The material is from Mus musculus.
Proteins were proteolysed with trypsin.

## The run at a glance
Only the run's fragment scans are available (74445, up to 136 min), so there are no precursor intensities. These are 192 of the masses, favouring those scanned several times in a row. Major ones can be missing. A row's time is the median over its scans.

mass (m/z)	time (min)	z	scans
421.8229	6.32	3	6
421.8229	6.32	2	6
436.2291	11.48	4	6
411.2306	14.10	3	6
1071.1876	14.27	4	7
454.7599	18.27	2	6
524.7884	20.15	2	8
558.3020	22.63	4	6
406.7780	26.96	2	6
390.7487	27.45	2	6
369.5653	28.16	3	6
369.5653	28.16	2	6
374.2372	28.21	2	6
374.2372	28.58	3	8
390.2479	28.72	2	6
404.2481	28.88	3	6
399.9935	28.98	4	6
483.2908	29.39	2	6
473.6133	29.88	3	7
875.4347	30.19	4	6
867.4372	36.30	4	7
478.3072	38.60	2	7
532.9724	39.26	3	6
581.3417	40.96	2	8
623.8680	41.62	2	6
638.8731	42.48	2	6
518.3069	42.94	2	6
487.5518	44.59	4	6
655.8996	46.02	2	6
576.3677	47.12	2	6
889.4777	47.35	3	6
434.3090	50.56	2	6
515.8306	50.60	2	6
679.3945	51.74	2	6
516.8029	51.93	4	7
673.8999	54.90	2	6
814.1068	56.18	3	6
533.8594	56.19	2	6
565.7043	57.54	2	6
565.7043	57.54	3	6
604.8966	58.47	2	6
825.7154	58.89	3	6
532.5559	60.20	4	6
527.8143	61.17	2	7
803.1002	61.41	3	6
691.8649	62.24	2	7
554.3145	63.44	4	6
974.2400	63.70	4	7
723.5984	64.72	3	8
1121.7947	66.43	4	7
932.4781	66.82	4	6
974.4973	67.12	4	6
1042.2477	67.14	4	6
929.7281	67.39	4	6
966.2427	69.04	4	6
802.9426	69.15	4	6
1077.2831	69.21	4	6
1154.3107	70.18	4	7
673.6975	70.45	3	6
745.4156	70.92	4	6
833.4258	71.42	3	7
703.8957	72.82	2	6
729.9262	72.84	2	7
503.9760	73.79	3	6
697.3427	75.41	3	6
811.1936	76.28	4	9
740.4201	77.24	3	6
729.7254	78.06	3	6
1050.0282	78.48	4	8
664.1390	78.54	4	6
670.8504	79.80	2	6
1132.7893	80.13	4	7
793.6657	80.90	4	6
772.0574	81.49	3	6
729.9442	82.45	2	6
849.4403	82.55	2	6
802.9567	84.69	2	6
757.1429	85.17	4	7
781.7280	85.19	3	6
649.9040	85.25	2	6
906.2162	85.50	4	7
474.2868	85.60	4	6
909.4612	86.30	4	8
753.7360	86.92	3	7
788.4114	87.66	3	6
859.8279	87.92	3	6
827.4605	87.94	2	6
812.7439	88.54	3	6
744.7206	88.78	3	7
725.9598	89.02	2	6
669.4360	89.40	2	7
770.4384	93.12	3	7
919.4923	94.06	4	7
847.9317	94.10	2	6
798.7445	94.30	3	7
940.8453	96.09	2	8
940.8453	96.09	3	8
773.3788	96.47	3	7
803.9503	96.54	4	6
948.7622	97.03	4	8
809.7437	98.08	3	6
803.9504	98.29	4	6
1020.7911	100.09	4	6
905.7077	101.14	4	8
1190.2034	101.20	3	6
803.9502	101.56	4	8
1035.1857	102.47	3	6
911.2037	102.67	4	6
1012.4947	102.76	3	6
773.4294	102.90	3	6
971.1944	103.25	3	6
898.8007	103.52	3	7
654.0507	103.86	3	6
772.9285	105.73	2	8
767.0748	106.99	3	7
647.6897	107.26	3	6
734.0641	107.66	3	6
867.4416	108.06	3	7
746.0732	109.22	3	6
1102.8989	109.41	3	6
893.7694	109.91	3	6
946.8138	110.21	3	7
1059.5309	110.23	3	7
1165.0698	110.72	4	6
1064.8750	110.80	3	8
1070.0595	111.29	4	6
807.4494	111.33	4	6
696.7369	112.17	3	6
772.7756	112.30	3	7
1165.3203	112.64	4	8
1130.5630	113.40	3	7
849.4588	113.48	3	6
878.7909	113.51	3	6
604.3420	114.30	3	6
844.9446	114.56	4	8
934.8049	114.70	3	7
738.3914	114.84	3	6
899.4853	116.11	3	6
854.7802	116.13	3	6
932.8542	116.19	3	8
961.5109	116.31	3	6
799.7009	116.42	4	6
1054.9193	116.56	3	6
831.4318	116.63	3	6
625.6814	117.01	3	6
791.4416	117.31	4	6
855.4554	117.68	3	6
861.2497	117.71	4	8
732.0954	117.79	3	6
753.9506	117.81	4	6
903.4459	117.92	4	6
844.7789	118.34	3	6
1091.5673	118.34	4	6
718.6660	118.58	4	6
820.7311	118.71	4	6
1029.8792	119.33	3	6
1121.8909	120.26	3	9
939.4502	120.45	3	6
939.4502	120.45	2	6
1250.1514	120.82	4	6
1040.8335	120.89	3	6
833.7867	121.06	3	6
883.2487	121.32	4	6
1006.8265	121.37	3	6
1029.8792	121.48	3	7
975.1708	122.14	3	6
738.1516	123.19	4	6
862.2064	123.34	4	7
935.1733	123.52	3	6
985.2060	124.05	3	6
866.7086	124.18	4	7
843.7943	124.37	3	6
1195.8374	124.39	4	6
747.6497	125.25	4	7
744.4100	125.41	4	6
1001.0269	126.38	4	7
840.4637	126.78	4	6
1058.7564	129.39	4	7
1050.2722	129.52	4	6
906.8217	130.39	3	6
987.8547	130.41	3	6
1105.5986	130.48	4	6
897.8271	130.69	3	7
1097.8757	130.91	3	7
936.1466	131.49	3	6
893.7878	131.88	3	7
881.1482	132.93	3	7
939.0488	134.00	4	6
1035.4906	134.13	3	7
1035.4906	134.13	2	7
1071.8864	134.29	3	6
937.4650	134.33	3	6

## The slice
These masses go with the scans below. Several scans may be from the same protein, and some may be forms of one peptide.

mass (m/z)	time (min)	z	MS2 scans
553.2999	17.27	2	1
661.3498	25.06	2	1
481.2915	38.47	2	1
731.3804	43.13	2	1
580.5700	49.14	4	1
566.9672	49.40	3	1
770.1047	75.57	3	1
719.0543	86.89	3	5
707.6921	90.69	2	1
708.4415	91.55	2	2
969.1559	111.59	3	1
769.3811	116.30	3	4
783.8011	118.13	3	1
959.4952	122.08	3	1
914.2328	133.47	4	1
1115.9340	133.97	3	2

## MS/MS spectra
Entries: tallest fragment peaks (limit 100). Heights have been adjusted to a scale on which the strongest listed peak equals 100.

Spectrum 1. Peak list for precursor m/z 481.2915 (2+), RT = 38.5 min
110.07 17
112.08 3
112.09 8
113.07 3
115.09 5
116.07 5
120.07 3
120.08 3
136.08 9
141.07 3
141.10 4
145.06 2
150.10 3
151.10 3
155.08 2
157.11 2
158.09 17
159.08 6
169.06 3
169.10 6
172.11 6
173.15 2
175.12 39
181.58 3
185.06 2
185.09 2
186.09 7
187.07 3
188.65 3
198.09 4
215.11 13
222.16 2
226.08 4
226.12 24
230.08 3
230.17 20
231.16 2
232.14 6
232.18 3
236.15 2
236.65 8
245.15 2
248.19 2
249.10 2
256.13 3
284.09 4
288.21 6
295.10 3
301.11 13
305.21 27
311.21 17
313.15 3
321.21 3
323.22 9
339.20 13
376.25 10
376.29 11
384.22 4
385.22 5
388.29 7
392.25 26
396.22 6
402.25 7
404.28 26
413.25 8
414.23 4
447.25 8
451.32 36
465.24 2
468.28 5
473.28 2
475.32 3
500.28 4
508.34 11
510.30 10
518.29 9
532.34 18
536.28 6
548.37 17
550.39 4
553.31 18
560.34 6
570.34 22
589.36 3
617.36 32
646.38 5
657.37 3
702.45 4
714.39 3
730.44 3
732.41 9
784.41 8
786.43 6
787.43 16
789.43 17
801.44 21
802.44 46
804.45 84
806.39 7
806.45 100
Matches:
1. (+304.21)-SPAGLGR | very likely
Peak labels: 175.12 -> y1; 232.14 -> y2; 402.25 -> y4; 473.28 -> y5; 570.34 -> y6; 392.25 -> b1; 560.34 -> b3; 617.36 -> b4; 730.44 -> b5; 157.11 -> y1-18; 158.09 -> y1-17; 215.11 -> y2-17; 385.22 -> y4-17; 553.31 -> y6-17; 532.34 -> a3; 589.36 -> a4; 702.45 -> a5; 226.12 -> internal PAG; 339.20 -> internal PAGL; 396.22 -> internal PAGLG; 112.09 -> imm. R-17; 305.21 -> intact tag

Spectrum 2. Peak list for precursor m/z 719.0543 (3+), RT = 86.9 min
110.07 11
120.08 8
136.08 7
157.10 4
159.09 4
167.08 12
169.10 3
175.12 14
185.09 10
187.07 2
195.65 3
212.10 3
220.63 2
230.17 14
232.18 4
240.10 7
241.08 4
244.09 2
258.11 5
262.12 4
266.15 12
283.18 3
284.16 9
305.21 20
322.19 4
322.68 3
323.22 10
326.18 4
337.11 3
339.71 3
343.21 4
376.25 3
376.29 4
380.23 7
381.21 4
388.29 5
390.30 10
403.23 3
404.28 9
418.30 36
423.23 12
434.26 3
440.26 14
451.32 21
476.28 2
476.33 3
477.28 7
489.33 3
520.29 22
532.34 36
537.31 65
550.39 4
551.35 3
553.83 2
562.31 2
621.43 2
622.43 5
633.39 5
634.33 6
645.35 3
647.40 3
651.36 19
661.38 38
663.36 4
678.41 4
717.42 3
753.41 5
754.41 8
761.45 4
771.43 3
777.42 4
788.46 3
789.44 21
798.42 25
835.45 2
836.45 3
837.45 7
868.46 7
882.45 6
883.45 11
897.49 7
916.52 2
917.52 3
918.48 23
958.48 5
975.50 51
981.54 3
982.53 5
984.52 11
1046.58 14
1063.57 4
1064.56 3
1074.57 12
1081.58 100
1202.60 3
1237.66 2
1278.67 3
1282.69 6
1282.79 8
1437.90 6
Matches:
1. (+304.21)-LNEQEGVPSVFNPPPAR | near certain
Peak labels: 175.12 -> y1; 343.21 -> y3; 440.26 -> y4; 220.63 -> y4^2; 537.31 -> y5; 651.36 -> y6; 326.18 -> y6^2; 798.42 -> y7; 897.49 -> y8; 984.52 -> y9; 1081.58 -> y10; 1237.66 -> y12; 418.30 -> b1; 532.34 -> b2; 661.38 -> b3; 789.44 -> b4; 918.48 -> b5; 975.50 -> b6; 1074.57 -> b7; 423.23 -> y4-17; 520.29 -> y5-17; 634.33 -> y6-17; 1063.57 -> y10-18; 1064.56 -> y10-17; 771.43 -> b4-18; 958.48 -> b6-17; 390.30 -> a1; 633.39 -> a3; 761.45 -> a4; 1046.58 -> a7; 157.10 -> internal GV; 167.08 -> internal PS-18; 169.10 -> internal PA; 185.09 -> internal PS; 187.07 -> internal EG; 212.10 -> internal NP; 240.10 -> internal EQ-18; 244.09 -> internal NE; 258.11 -> internal EQ; 262.12 -> internal FN; 266.15 -> internal PPA; 284.16 -> internal VPS; 120.08 -> imm. F; 305.21 -> intact tag

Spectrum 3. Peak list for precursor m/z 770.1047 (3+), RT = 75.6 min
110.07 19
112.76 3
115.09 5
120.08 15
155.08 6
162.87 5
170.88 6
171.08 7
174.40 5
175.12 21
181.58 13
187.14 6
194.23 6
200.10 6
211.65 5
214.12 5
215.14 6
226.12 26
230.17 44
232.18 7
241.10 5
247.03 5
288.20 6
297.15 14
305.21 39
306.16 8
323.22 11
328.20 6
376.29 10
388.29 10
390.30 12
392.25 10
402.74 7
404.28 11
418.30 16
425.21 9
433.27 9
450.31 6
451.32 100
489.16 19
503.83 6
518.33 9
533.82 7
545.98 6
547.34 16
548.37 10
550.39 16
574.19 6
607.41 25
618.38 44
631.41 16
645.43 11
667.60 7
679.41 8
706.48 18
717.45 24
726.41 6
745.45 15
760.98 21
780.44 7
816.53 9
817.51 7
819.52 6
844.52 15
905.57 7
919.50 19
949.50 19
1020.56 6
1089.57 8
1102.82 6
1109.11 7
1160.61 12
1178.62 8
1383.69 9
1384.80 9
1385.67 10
Matches:
1. (+304.21)-IEAVSDTSAPQAQVGVK(+304.21) | near certain
Peak labels: 451.32 -> y1; 550.39 -> y2; 607.41 -> y3; 706.48 -> y4; 905.57 -> y6; 418.30 -> b1; 547.34 -> b2; 618.38 -> b3; 717.45 -> b4; 919.50 -> b6; 1020.56 -> b7; 1178.62 -> b9; 817.51 -> y5-17; 1089.57 -> b8-18; 1160.61 -> b9-18; 390.30 -> a1; 297.15 -> internal APQ; 425.21 -> internal PQAQ; 305.21 -> intact tag

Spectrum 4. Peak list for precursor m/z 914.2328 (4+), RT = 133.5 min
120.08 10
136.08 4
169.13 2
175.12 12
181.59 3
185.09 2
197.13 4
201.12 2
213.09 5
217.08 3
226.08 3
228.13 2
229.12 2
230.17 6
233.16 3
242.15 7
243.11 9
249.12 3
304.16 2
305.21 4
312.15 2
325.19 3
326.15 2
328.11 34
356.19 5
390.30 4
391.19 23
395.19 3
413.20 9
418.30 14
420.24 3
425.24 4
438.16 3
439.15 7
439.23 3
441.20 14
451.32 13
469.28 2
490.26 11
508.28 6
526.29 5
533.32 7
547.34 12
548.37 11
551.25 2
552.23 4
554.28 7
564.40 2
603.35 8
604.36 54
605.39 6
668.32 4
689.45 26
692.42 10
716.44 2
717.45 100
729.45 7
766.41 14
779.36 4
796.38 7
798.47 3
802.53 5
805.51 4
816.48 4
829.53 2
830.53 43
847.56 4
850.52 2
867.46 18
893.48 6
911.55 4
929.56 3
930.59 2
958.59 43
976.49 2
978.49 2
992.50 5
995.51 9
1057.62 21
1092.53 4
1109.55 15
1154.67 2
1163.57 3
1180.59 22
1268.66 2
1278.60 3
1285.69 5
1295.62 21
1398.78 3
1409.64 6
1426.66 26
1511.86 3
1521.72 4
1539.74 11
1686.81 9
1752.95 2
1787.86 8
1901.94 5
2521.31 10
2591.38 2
Matches:
1. (+304.21)-LEGLIQPDDLINQLTFIMDANQTYLVSER | near certain
Peak labels: 175.12 -> y1; 304.16 -> y2; 391.19 -> y3; 490.26 -> y4; 603.35 -> y5; 766.41 -> y6; 867.46 -> y7; 995.51 -> y8; 1109.55 -> y9; 1180.59 -> y10; 1295.62 -> y11; 1426.66 -> y12; 1539.74 -> y13; 1686.81 -> y14; 1787.86 -> y15; 418.30 -> b1; 547.34 -> b2; 604.36 -> b3; 717.45 -> b4; 830.53 -> b5; 958.59 -> b6; 1285.69 -> b9; 1398.78 -> b10; 1511.86 -> b11; 978.49 -> y8-17; 1092.53 -> y9-17; 1163.57 -> y10-17; 1278.60 -> y11-17; 1409.64 -> y12-17; 1268.66 -> b9-17; 390.30 -> a1; 689.45 -> a4; 802.53 -> a5; 930.59 -> a6; 185.09 -> internal PD-28; 201.12 -> internal DL-28; 213.09 -> internal PD; 217.08 -> internal SE; 228.13 -> internal IN; 229.12 -> internal DL; 242.15 -> internal IQ; 243.11 -> internal NQ; 249.12 -> internal TF; 328.11 -> internal PDD; 356.19 -> internal INQ; 441.20 -> internal PDDL; 469.28 -> internal LINQ; 554.28 -> internal PDDLI; 668.32 -> internal PDDLIN; 120.08 -> imm. F; 136.08 -> imm. Y; 305.21 -> intact tag
Probable second peptide in the scan: (+304.21)-DIPVSLQPVLDTLLQLSGPK(+304.21) [z=3] - 451.32 -> y1; 533.32 -> b2; 548.37 -> y2; 605.39 -> y3; 692.42 -> y4; 729.45 -> b4; 805.51 -> y5; 816.48 -> b5; 929.56 -> b6; 1057.62 -> b7; 1154.67 -> b8

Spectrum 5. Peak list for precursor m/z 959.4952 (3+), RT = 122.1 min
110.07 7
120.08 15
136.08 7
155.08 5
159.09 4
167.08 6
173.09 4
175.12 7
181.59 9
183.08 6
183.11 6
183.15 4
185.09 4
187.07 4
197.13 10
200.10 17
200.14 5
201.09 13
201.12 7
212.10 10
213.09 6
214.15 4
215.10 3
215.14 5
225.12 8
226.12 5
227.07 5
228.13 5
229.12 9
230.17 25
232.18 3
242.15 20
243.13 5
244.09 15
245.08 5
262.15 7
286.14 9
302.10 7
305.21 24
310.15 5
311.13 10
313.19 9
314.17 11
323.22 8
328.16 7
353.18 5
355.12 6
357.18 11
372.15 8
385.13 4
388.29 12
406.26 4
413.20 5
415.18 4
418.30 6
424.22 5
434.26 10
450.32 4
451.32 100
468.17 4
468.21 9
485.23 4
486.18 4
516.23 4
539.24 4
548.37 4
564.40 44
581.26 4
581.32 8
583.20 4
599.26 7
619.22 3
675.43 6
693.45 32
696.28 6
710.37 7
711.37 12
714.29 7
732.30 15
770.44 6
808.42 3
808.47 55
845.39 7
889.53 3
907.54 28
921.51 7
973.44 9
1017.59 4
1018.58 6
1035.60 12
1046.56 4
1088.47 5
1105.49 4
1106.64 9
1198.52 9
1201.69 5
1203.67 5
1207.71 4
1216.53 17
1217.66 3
Matches:
1. LDGETTDLQDQIAELQAQVDELK(+304.21) | near certain
Peak labels: 451.32 -> y1; 564.40 -> y2; 693.45 -> y3; 808.47 -> y4; 907.54 -> y5; 1035.60 -> y6; 1106.64 -> y7; 229.12 -> b2; 286.14 -> b3; 415.18 -> b4; 516.23 -> b5; 732.30 -> b7; 845.39 -> b8; 973.44 -> b9; 1088.47 -> b10; 1216.53 -> b11; 675.43 -> y3-18; 889.53 -> y5-18; 1017.59 -> y6-18; 1018.58 -> y6-17; 1217.66 -> y8-17; 599.26 -> b6-18; 714.29 -> b7-18; 1198.52 -> b11-18; 201.12 -> a2; 173.09 -> internal AE-28; 183.08 -> internal AE-18; 187.07 -> internal GE; 200.10 -> internal QA; 200.14 -> internal QV-28; 201.09 -> internal AE; 214.15 -> internal LQ-28; 215.10 -> internal VD; 215.14 -> internal EL-28; 225.12 -> internal EL-18; 227.07 -> internal DE-18; 228.13 -> internal QV; 242.15 -> internal LQ; 243.13 -> internal EL; 244.09 -> internal QD; 245.08 -> internal DE; 302.10 -> internal DGE; 313.19 -> internal QIA; 314.17 -> internal IAE; 328.16 -> internal QAQ; 357.18 -> internal DLQ; 372.15 -> internal QDQ; 485.23 -> internal LQDQ; 305.21 -> intact tag

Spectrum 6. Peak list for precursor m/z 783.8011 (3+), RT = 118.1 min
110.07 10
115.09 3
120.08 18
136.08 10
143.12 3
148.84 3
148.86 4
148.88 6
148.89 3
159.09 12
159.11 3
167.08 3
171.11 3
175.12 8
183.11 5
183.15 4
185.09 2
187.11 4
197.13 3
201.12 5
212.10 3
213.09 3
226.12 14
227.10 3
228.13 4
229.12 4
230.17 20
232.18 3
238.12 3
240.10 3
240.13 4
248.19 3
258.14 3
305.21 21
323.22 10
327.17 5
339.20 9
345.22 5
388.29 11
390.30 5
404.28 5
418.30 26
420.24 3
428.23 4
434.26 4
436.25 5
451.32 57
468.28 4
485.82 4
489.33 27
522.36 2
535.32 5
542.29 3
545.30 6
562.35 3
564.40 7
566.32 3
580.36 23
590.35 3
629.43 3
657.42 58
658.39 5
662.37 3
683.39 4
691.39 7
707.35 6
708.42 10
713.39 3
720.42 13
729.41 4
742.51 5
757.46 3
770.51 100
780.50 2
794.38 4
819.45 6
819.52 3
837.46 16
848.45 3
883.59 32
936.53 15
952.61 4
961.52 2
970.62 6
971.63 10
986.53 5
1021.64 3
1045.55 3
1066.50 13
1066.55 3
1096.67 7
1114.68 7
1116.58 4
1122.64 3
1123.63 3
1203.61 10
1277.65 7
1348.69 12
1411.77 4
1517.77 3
Matches:
1. (+304.21)-IAPALISSGISVVEQEK(+304.21) | near certain
Peak labels: 451.32 -> y1; 580.36 -> y2; 708.42 -> y3; 837.46 -> y4; 936.53 -> y5; 1122.64 -> y7; 418.30 -> b1; 489.33 -> b2; 657.42 -> b4; 770.51 -> b5; 883.59 -> b6; 970.62 -> b7; 1114.68 -> b9; 562.35 -> y2-18; 691.39 -> y3-17; 819.45 -> y4-18; 952.61 -> b7-18; 1096.67 -> b9-18; 390.30 -> a1; 629.43 -> a4; 742.51 -> a5; 143.12 -> internal GI-28; 159.11 -> internal SV-28; 171.11 -> internal GI; 183.11 -> internal IS-18; 187.11 -> internal SV; 201.12 -> internal IS; 229.12 -> internal VE; 240.13 -> internal APA; 258.14 -> internal SGI; 305.21 -> intact tag

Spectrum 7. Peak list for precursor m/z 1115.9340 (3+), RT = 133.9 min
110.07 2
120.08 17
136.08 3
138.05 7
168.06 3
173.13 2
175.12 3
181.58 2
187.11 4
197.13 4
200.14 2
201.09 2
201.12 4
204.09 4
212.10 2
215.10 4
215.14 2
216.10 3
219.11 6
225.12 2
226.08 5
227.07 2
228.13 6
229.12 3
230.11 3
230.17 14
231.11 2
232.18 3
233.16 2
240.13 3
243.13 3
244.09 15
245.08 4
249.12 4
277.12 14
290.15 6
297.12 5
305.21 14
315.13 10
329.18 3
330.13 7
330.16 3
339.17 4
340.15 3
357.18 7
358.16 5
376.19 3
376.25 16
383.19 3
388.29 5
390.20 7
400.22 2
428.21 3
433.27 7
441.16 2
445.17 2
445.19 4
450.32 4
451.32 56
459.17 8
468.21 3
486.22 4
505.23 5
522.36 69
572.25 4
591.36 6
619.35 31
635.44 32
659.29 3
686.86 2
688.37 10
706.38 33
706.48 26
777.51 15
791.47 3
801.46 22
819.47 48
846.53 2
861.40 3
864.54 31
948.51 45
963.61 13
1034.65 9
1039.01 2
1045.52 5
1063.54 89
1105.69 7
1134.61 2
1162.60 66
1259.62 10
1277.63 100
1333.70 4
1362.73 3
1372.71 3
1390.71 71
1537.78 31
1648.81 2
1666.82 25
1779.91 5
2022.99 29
Matches:
1. (+304.21)-AGWSLEDVDLFEINEAFAAVSAAIAK(+304.21) | near certain
Peak labels: 451.32 -> y1; 522.36 -> y2; 635.44 -> y3; 706.48 -> y4; 777.51 -> y5; 864.54 -> y6; 963.61 -> y7; 1034.65 -> y8; 1105.69 -> y9; 376.25 -> b1; 433.27 -> b2; 619.35 -> b3; 706.38 -> b4; 819.47 -> b5; 948.51 -> b6; 1063.54 -> b7; 1162.60 -> b8; 1277.63 -> b9; 1390.71 -> b10; 1537.78 -> b11; 1666.82 -> b12; 1779.91 -> b13; 2022.99 -> b15; 846.53 -> y6-18; 688.37 -> b4-18; 801.46 -> b5-18; 1045.52 -> b7-18; 1259.62 -> b9-18; 1372.71 -> b10-18; 1648.81 -> b12-18; 591.36 -> a3; 791.47 -> a5; 1134.61 -> a8; 1362.73 -> a10; 173.13 -> internal SL-28; 187.11 -> internal VS; 200.14 -> internal IN-28; 201.09 -> internal EA; 201.12 -> internal SL; 212.10 -> internal SAA-18; 215.10 -> internal DV; 215.14 -> internal LE-28; 216.10 -> internal NE-28; 219.11 -> internal AF; 225.12 -> internal LE-18; 226.08 -> internal NE-18; 227.07 -> internal ED-18; 228.13 -> internal IN; 229.12 -> internal DL; 230.11 -> internal SAA; 243.13 -> internal LE; 244.09 -> internal NE; 245.08 -> internal ED; 249.12 -> internal FE-28; 277.12 -> internal FE; 290.15 -> internal AFA; 297.12 -> internal NEA-18; 315.13 -> internal NEA; 329.18 -> internal AAVS; 330.13 -> internal DVD; 330.16 -> internal SLE; 339.17 -> internal EIN-18; 340.15 -> internal LED-18; 357.18 -> internal EIN; 358.16 -> internal LED; 376.19 -> internal DLF; 390.20 -> internal LFE; 428.21 -> internal INEA; 445.19 -> internal SLED; 459.17 -> internal EDVD; 486.22 -> internal EINE; 505.23 -> internal DLFE; 120.08 -> imm. F; 305.21 -> intact tag

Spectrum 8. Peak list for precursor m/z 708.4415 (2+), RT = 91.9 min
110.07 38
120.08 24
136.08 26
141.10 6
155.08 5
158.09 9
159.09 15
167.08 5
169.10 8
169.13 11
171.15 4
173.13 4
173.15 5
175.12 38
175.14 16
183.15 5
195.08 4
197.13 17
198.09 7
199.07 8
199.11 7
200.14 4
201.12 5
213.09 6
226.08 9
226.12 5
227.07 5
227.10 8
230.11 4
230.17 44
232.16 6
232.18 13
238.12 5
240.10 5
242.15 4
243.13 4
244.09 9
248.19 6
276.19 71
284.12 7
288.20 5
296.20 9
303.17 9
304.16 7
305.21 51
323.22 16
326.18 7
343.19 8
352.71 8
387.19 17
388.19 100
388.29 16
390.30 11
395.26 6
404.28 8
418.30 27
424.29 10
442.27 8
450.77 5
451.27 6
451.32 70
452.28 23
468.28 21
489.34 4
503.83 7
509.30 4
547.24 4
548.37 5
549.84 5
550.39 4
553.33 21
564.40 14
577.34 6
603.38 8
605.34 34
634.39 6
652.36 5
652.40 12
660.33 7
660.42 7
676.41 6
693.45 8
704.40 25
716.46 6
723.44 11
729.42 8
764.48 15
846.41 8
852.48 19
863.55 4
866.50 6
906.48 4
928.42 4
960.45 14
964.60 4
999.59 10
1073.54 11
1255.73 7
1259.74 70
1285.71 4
Matches:
1. (+304.21)-FTVAELK(+304.21) | near certain
Peak labels: 451.32 -> y1; 564.40 -> y2; 693.45 -> y3; 764.48 -> y4; 863.55 -> y5; 964.60 -> y6; 452.28 -> b1; 553.33 -> b2; 652.40 -> b3; 723.44 -> b4; 852.48 -> b5; 634.39 -> b3-18; 424.29 -> a1; 120.08 -> imm. F; 305.21 -> intact tag

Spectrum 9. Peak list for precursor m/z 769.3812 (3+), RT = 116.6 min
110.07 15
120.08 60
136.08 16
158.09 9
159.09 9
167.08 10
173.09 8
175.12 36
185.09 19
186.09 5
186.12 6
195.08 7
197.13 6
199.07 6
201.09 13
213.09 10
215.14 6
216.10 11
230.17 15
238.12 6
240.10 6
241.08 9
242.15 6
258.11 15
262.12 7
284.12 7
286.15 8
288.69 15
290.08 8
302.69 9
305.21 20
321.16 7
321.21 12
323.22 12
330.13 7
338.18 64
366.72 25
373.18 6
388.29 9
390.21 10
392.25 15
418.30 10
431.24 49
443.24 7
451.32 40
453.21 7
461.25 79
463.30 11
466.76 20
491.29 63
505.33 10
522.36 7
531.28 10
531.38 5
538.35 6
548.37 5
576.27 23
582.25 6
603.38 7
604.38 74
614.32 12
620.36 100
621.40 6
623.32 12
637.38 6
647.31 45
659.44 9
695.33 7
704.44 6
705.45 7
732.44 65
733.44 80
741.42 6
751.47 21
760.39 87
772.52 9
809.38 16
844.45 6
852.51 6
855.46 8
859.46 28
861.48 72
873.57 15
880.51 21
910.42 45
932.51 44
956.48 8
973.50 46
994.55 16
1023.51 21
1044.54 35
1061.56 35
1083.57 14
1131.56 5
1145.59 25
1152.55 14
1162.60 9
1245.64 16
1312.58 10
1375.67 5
Matches:
1. (+304.21)-SLDLFNC(+57.02)EITNLEDYR | near certain
Peak labels: 175.12 -> y1; 338.18 -> y2; 453.21 -> y3; 582.25 -> y4; 695.33 -> y5; 809.38 -> y6; 910.42 -> y7; 1023.51 -> y8; 1152.55 -> y9; 1312.58 -> y10; 392.25 -> b1; 505.33 -> b2; 620.36 -> b3; 733.44 -> b4; 880.51 -> b5; 994.55 -> b6; 158.09 -> y1-17; 321.16 -> y2-17; 705.45 -> a4; 852.51 -> a5; 120.08 -> imm. F; 136.08 -> imm. Y; 305.21 -> intact tag
Probable second peptide in the scan: (+304.21)-WLQEAETTANVLADASQR [z=3] - 390.21 -> y3; 461.25 -> y4; 576.27 -> y5; 604.38 -> b2; 647.31 -> y6; 732.44 -> b3; 760.39 -> y7; 859.46 -> y8; 861.48 -> b4; 932.51 -> b5; 973.50 -> y9; 1044.54 -> y10; 1061.56 -> b6; 1145.59 -> y11; 1162.60 -> b7; 1375.67 -> y13

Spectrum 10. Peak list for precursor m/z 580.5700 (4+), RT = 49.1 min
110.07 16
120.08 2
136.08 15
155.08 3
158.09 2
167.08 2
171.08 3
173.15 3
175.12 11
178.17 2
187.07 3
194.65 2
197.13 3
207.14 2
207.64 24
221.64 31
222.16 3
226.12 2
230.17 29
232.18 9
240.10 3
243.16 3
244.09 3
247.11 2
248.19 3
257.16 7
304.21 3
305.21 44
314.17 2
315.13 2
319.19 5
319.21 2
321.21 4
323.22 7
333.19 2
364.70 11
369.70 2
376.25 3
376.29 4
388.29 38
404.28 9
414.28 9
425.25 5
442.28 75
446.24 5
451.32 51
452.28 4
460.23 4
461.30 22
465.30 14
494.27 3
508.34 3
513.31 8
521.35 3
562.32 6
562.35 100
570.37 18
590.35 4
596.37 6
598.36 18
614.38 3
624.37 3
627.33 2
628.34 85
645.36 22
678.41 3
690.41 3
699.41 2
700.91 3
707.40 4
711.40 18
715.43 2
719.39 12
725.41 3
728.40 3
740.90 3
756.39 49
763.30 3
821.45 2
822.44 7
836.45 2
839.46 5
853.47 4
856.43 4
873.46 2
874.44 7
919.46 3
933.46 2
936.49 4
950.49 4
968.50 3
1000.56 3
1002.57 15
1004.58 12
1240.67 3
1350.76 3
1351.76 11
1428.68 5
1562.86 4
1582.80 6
Matches:
1. (+304.21)-HADQYK(+304.21)EQMEK(+304.21) | near certain
Peak labels: 451.32 -> y1; 711.40 -> y3; 839.46 -> y4; 968.50 -> y5; 700.91 -> y6^2; 442.28 -> b1; 221.64 -> b1^2; 513.31 -> b2; 257.16 -> b2^2; 628.34 -> b3; 756.39 -> b4; 919.46 -> b5; 460.23 -> b5^2; 1351.76 -> b6; 740.90 -> b7^2; 494.27 -> b7^3; 562.35 -> y2-18; 821.45 -> y4-18; 822.44 -> y4-17; 950.49 -> y5-18; 369.70 -> b4-18^2; 414.28 -> a1; 728.40 -> a4; 187.07 -> internal AD; 244.09 -> internal DQ; 315.13 -> internal ADQ; 596.37 -> internal YK(+304.21); 690.41 -> internal K(+304.21)EQ; 707.40 -> internal YK(+304.21)E-18; 725.41 -> internal YK(+304.21)E; 853.47 -> internal QYK(+304.21)E; 110.07 -> imm. H; 136.08 -> imm. Y; 305.21 -> intact tag

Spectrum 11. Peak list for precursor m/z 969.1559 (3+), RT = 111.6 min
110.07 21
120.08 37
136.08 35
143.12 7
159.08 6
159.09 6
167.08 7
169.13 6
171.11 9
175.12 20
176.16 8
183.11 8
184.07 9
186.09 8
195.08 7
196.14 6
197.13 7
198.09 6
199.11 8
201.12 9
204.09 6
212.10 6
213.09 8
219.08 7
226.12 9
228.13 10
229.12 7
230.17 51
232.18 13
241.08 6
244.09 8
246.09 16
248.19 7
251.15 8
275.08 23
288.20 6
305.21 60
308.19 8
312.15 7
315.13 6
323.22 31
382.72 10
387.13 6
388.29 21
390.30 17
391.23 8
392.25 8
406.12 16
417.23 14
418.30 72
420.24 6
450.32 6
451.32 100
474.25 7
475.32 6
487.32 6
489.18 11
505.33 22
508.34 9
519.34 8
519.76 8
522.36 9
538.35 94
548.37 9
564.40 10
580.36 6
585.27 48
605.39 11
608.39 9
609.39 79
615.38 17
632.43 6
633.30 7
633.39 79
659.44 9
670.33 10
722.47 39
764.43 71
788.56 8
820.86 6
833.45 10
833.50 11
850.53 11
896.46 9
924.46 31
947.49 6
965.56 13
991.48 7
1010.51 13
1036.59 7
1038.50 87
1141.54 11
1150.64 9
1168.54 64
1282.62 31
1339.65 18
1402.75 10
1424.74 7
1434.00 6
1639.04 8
Matches:
1. (+304.21)-ISQMC(+57.02)NMLGLGDMNADQLASK(+304.21) | near certain
Peak labels: 451.32 -> y1; 538.35 -> y2; 609.39 -> y3; 722.47 -> y4; 850.53 -> y5; 965.56 -> y6; 1036.59 -> y7; 1150.64 -> y8; 418.30 -> b1; 505.33 -> b2; 633.39 -> b3; 764.43 -> b4; 924.46 -> b5; 1038.50 -> b6; 1282.62 -> b8; 1339.65 -> b9; 833.50 -> y5-17; 487.32 -> b2-18; 615.38 -> b3-18; 390.30 -> a1; 605.39 -> a3; 896.46 -> a5; 1010.51 -> a6; 143.12 -> internal LG-28; 159.08 -> internal AS; 171.11 -> internal LG; 186.09 -> internal NA; 228.13 -> internal GLG; 244.09 -> internal DQ; 246.09 -> internal NM; 275.08 -> internal C(+57.02)N; 315.13 -> internal ADQ; 406.12 -> internal MC(+57.02)N; 305.21 -> intact tag

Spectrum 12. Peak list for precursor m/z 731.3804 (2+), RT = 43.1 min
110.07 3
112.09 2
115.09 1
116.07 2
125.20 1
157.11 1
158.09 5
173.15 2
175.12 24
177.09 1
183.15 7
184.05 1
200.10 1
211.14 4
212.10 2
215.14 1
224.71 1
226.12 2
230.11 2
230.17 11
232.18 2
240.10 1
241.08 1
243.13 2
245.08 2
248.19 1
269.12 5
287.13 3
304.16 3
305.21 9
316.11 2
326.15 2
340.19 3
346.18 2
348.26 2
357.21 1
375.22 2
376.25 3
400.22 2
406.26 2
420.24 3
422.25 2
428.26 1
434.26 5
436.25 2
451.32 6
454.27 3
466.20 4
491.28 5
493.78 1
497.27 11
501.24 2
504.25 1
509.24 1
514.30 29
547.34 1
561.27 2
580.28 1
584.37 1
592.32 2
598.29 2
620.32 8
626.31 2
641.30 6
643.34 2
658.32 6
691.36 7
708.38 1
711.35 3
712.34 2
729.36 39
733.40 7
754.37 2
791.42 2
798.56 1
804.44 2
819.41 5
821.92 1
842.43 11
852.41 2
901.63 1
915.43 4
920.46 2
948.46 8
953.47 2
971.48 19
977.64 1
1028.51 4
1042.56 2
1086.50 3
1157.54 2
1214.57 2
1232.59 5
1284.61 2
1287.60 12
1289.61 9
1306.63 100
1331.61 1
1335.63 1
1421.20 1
Matches:
1. (+304.21)-ADEAQEPLER | very likely
Peak labels: 175.12 -> y1; 304.16 -> y2; 514.30 -> y4; 643.34 -> y5; 842.43 -> y7; 971.48 -> y8; 1086.50 -> y9; 376.25 -> b1; 491.28 -> b2; 620.32 -> b3; 691.36 -> b4; 819.41 -> b5; 948.46 -> b6; 157.11 -> y1-18; 158.09 -> y1-17; 287.13 -> y2-17; 400.22 -> y3-17; 497.27 -> y4-17; 626.31 -> y5-17; 754.37 -> y6-17; 953.47 -> y8-18; 348.26 -> a1; 592.32 -> a3; 791.42 -> a5; 920.46 -> a6; 316.11 -> internal DEA; 340.19 -> internal EPL; 112.09 -> imm. R-17; 305.21 -> intact tag

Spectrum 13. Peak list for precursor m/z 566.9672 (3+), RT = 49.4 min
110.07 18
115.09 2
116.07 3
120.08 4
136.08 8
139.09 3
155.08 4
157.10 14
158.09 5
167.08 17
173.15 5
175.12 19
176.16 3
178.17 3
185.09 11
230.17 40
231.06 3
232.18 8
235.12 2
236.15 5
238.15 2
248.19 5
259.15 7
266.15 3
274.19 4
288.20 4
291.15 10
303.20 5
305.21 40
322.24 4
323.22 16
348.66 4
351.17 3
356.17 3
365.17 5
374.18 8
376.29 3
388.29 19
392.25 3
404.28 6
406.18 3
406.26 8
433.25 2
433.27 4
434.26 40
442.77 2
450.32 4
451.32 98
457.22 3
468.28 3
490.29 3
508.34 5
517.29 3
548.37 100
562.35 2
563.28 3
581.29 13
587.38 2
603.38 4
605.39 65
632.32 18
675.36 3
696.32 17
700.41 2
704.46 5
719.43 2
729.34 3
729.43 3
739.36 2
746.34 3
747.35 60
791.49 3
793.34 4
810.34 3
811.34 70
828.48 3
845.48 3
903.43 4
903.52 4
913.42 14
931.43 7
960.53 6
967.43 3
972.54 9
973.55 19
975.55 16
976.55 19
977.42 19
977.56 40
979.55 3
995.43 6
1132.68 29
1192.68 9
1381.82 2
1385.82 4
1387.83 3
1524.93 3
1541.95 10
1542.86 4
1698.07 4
Matches:
1. (+304.21)-EM(+15.99)DDPSVGPK(+304.21) | near certain
Peak labels: 451.32 -> y1; 548.37 -> y2; 605.39 -> y3; 303.20 -> y3^2; 704.46 -> y4; 791.49 -> y5; 434.26 -> b1; 581.29 -> b2; 696.32 -> b3; 811.34 -> b4; 995.43 -> b6; 587.38 -> y3-18; 517.29 -> b2-64; 563.28 -> b2-18; 632.32 -> b3-64; 747.35 -> b4-64; 793.34 -> b4-18; 931.43 -> b6-64; 977.42 -> b6-18; 406.26 -> a1; 967.43 -> a6; 155.08 -> internal GP; 157.10 -> internal VG; 167.08 -> internal PS-18; 185.09 -> internal PS; 231.06 -> internal DD; 305.21 -> intact tag

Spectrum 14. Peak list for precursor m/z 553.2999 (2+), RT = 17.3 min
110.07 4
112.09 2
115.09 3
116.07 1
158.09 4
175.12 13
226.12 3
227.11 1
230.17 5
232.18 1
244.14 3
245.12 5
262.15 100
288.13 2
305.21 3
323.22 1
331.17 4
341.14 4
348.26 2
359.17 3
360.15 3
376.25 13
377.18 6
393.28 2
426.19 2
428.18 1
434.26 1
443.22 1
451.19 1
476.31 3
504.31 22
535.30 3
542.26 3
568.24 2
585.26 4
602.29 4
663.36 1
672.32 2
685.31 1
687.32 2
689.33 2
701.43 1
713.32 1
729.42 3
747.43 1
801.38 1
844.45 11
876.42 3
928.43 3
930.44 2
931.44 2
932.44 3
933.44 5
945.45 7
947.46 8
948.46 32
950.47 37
Matches:
1. (+304.21)-AQPQDSR | near certain
Peak labels: 175.12 -> y1; 262.15 -> y2; 377.18 -> y3; 602.29 -> y5; 376.25 -> b1; 504.31 -> b2; 729.42 -> b4; 844.45 -> b5; 158.09 -> y1-17; 244.14 -> y2-18; 245.12 -> y2-17; 359.17 -> y3-18; 360.15 -> y3-17; 585.26 -> y5-17; 713.32 -> y6-17; 348.26 -> a1; 476.31 -> a2; 701.43 -> a4; 226.12 -> internal QP; 341.14 -> internal PQD; 428.18 -> internal PQDS; 112.09 -> imm. R-17; 305.21 -> intact tag

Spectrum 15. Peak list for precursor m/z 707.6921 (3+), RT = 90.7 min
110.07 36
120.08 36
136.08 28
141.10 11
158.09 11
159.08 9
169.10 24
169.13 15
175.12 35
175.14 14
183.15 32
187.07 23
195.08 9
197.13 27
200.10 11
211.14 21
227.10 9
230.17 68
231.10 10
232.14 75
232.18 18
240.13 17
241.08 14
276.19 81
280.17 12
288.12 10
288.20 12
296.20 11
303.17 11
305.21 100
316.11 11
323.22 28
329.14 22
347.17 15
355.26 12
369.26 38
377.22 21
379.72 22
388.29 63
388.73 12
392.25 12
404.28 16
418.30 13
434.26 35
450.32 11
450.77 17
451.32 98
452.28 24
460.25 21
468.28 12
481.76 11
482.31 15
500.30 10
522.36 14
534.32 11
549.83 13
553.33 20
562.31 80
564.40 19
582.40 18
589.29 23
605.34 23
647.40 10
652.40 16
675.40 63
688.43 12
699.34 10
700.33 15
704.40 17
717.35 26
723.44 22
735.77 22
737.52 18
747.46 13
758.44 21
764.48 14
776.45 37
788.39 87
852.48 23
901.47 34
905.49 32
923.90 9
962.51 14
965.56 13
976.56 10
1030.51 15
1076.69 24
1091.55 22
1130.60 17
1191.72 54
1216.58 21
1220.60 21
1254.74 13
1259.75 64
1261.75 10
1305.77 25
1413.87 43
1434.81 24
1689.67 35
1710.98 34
Matches:
1. (+304.21)-EQLTEGEEIAQEIDGR | near certain
Peak labels: 175.12 -> y1; 232.14 -> y2; 347.17 -> y3; 460.25 -> y4; 589.29 -> y5; 717.35 -> y6; 788.39 -> y7; 901.47 -> y8; 1030.51 -> y9; 1216.58 -> y11; 434.26 -> b1; 562.31 -> b2; 675.40 -> b3; 776.45 -> b4; 905.49 -> b5; 962.51 -> b6; 1091.55 -> b7; 1220.60 -> b8; 158.09 -> y1-17; 699.34 -> y6-18; 700.33 -> y6-17; 758.44 -> b4-18; 534.32 -> a2; 647.40 -> a3; 288.12 -> internal TEG; 316.11 -> internal EGE; 329.14 -> internal AQE; 305.21 -> intact tag
Probable second peptide in the scan: (+304.21)-FTVAELK(+304.21) [z=2] - 451.32 -> y1; 553.33 -> b2; 564.40 -> y2; 652.40 -> b3; 723.44 -> b4; 764.48 -> y4; 852.48 -> b5; 965.56 -> b6

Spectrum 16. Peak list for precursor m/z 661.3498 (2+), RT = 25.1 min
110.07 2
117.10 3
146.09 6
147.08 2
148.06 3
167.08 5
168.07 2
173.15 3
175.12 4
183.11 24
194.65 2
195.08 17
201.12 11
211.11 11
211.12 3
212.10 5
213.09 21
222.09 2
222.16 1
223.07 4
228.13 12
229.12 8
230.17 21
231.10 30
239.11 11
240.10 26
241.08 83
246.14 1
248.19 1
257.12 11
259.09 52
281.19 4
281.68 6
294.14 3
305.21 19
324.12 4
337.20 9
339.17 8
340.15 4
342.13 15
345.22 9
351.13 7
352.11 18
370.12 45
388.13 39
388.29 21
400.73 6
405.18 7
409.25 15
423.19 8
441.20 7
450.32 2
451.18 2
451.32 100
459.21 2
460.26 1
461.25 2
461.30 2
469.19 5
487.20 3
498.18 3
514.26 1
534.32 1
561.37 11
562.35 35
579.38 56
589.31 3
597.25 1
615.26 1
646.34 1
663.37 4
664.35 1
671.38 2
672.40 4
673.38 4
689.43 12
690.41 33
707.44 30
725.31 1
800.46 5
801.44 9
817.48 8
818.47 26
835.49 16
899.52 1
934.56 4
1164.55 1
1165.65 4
Matches:
1. EEEVQQQK(+304.21) | near certain
Peak labels: 451.32 -> y1; 579.38 -> y2; 707.44 -> y3; 835.49 -> y4; 934.56 -> y5; 259.09 -> b2; 388.13 -> b3; 487.20 -> b4; 615.26 -> b5; 561.37 -> y2-18; 562.35 -> y2-17; 689.43 -> y3-18; 690.41 -> y3-17; 817.48 -> y4-18; 818.47 -> y4-17; 241.08 -> b2-18; 370.12 -> b3-18; 469.19 -> b4-18; 597.25 -> b5-18; 725.31 -> b6-18; 231.10 -> a2; 459.21 -> a4; 201.12 -> internal EV-28; 211.11 -> internal EV-18; 228.13 -> internal VQ; 229.12 -> internal EV; 257.12 -> internal QQ; 305.21 -> intact tag

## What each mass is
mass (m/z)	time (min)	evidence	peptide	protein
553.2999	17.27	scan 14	(+304.21)-AQPQDSR	Sf3b2
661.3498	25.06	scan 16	EEEVQQQK(+304.21)	Faf2
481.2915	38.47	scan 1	(+304.21)-SPAGLGR	Lemd3
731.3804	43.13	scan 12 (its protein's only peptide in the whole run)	(+304.21)-ADEAQEPLER	Rnaseh2c (rests on one peptide)
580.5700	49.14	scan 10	(+304.21)-HADQYK(+304.21)EQMEK(+304.21)	Myh10
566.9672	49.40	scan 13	(+304.21)-EM(+15.99)DDPSVGPK(+304.21)	Sf3b2
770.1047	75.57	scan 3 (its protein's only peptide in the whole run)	(+304.21)-IEAVSDTSAPQAQVGVK(+304.21)	Rpap3 (rests on one peptide)
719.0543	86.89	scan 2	(+304.21)-LNEQEGVPSVFNPPPAR	Faf2
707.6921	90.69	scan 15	(+304.21)-EQLTEGEEIAQEIDGR	Arhgap35
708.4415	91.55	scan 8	(+304.21)-FTVAELK(+304.21)	Sf3b2
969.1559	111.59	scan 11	(+304.21)-ISQMC(+57.02)NMLGLGDMNADQLASK(+304.21)	Get3
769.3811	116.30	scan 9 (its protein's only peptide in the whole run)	(+304.21)-SLDLFNC(+57.02)EITNLEDYR	Anp32e (rests on one peptide)
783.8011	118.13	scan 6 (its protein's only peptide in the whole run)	(+304.21)-IAPALISSGISVVEQEK(+304.21)	Eno2 (rests on one peptide)
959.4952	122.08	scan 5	LDGETTDLQDQIAELQAQVDELK(+304.21)	Myh10
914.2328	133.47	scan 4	(+304.21)-LEGLIQPDDLINQLTFIMDANQTYLVSER	Faf2
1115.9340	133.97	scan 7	(+304.21)-AGWSLEDVDLFEINEAFAAVSAAIAK(+304.21)	Acat2

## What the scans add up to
- Scans 2, 4 and 16: 3 peptides of FAS-associated factor 2 (Faf2, Q3TDN2). These scans cover residues 51-67, 249-277 and 322-329 of its 445 residues.
- Scans 5 and 10: 2 peptides of Myosin-10 (Myh10, Q61879). These scans cover residues 1060-1082 and 1864-1874 of its 1976 residues.
- Scans 8, 13 and 14: 3 peptides of Splicing factor 3B subunit 2 (Sf3b2, Q3UJB0). These scans cover residues 242-251, 443-449 and 861-867 of its 878 residues.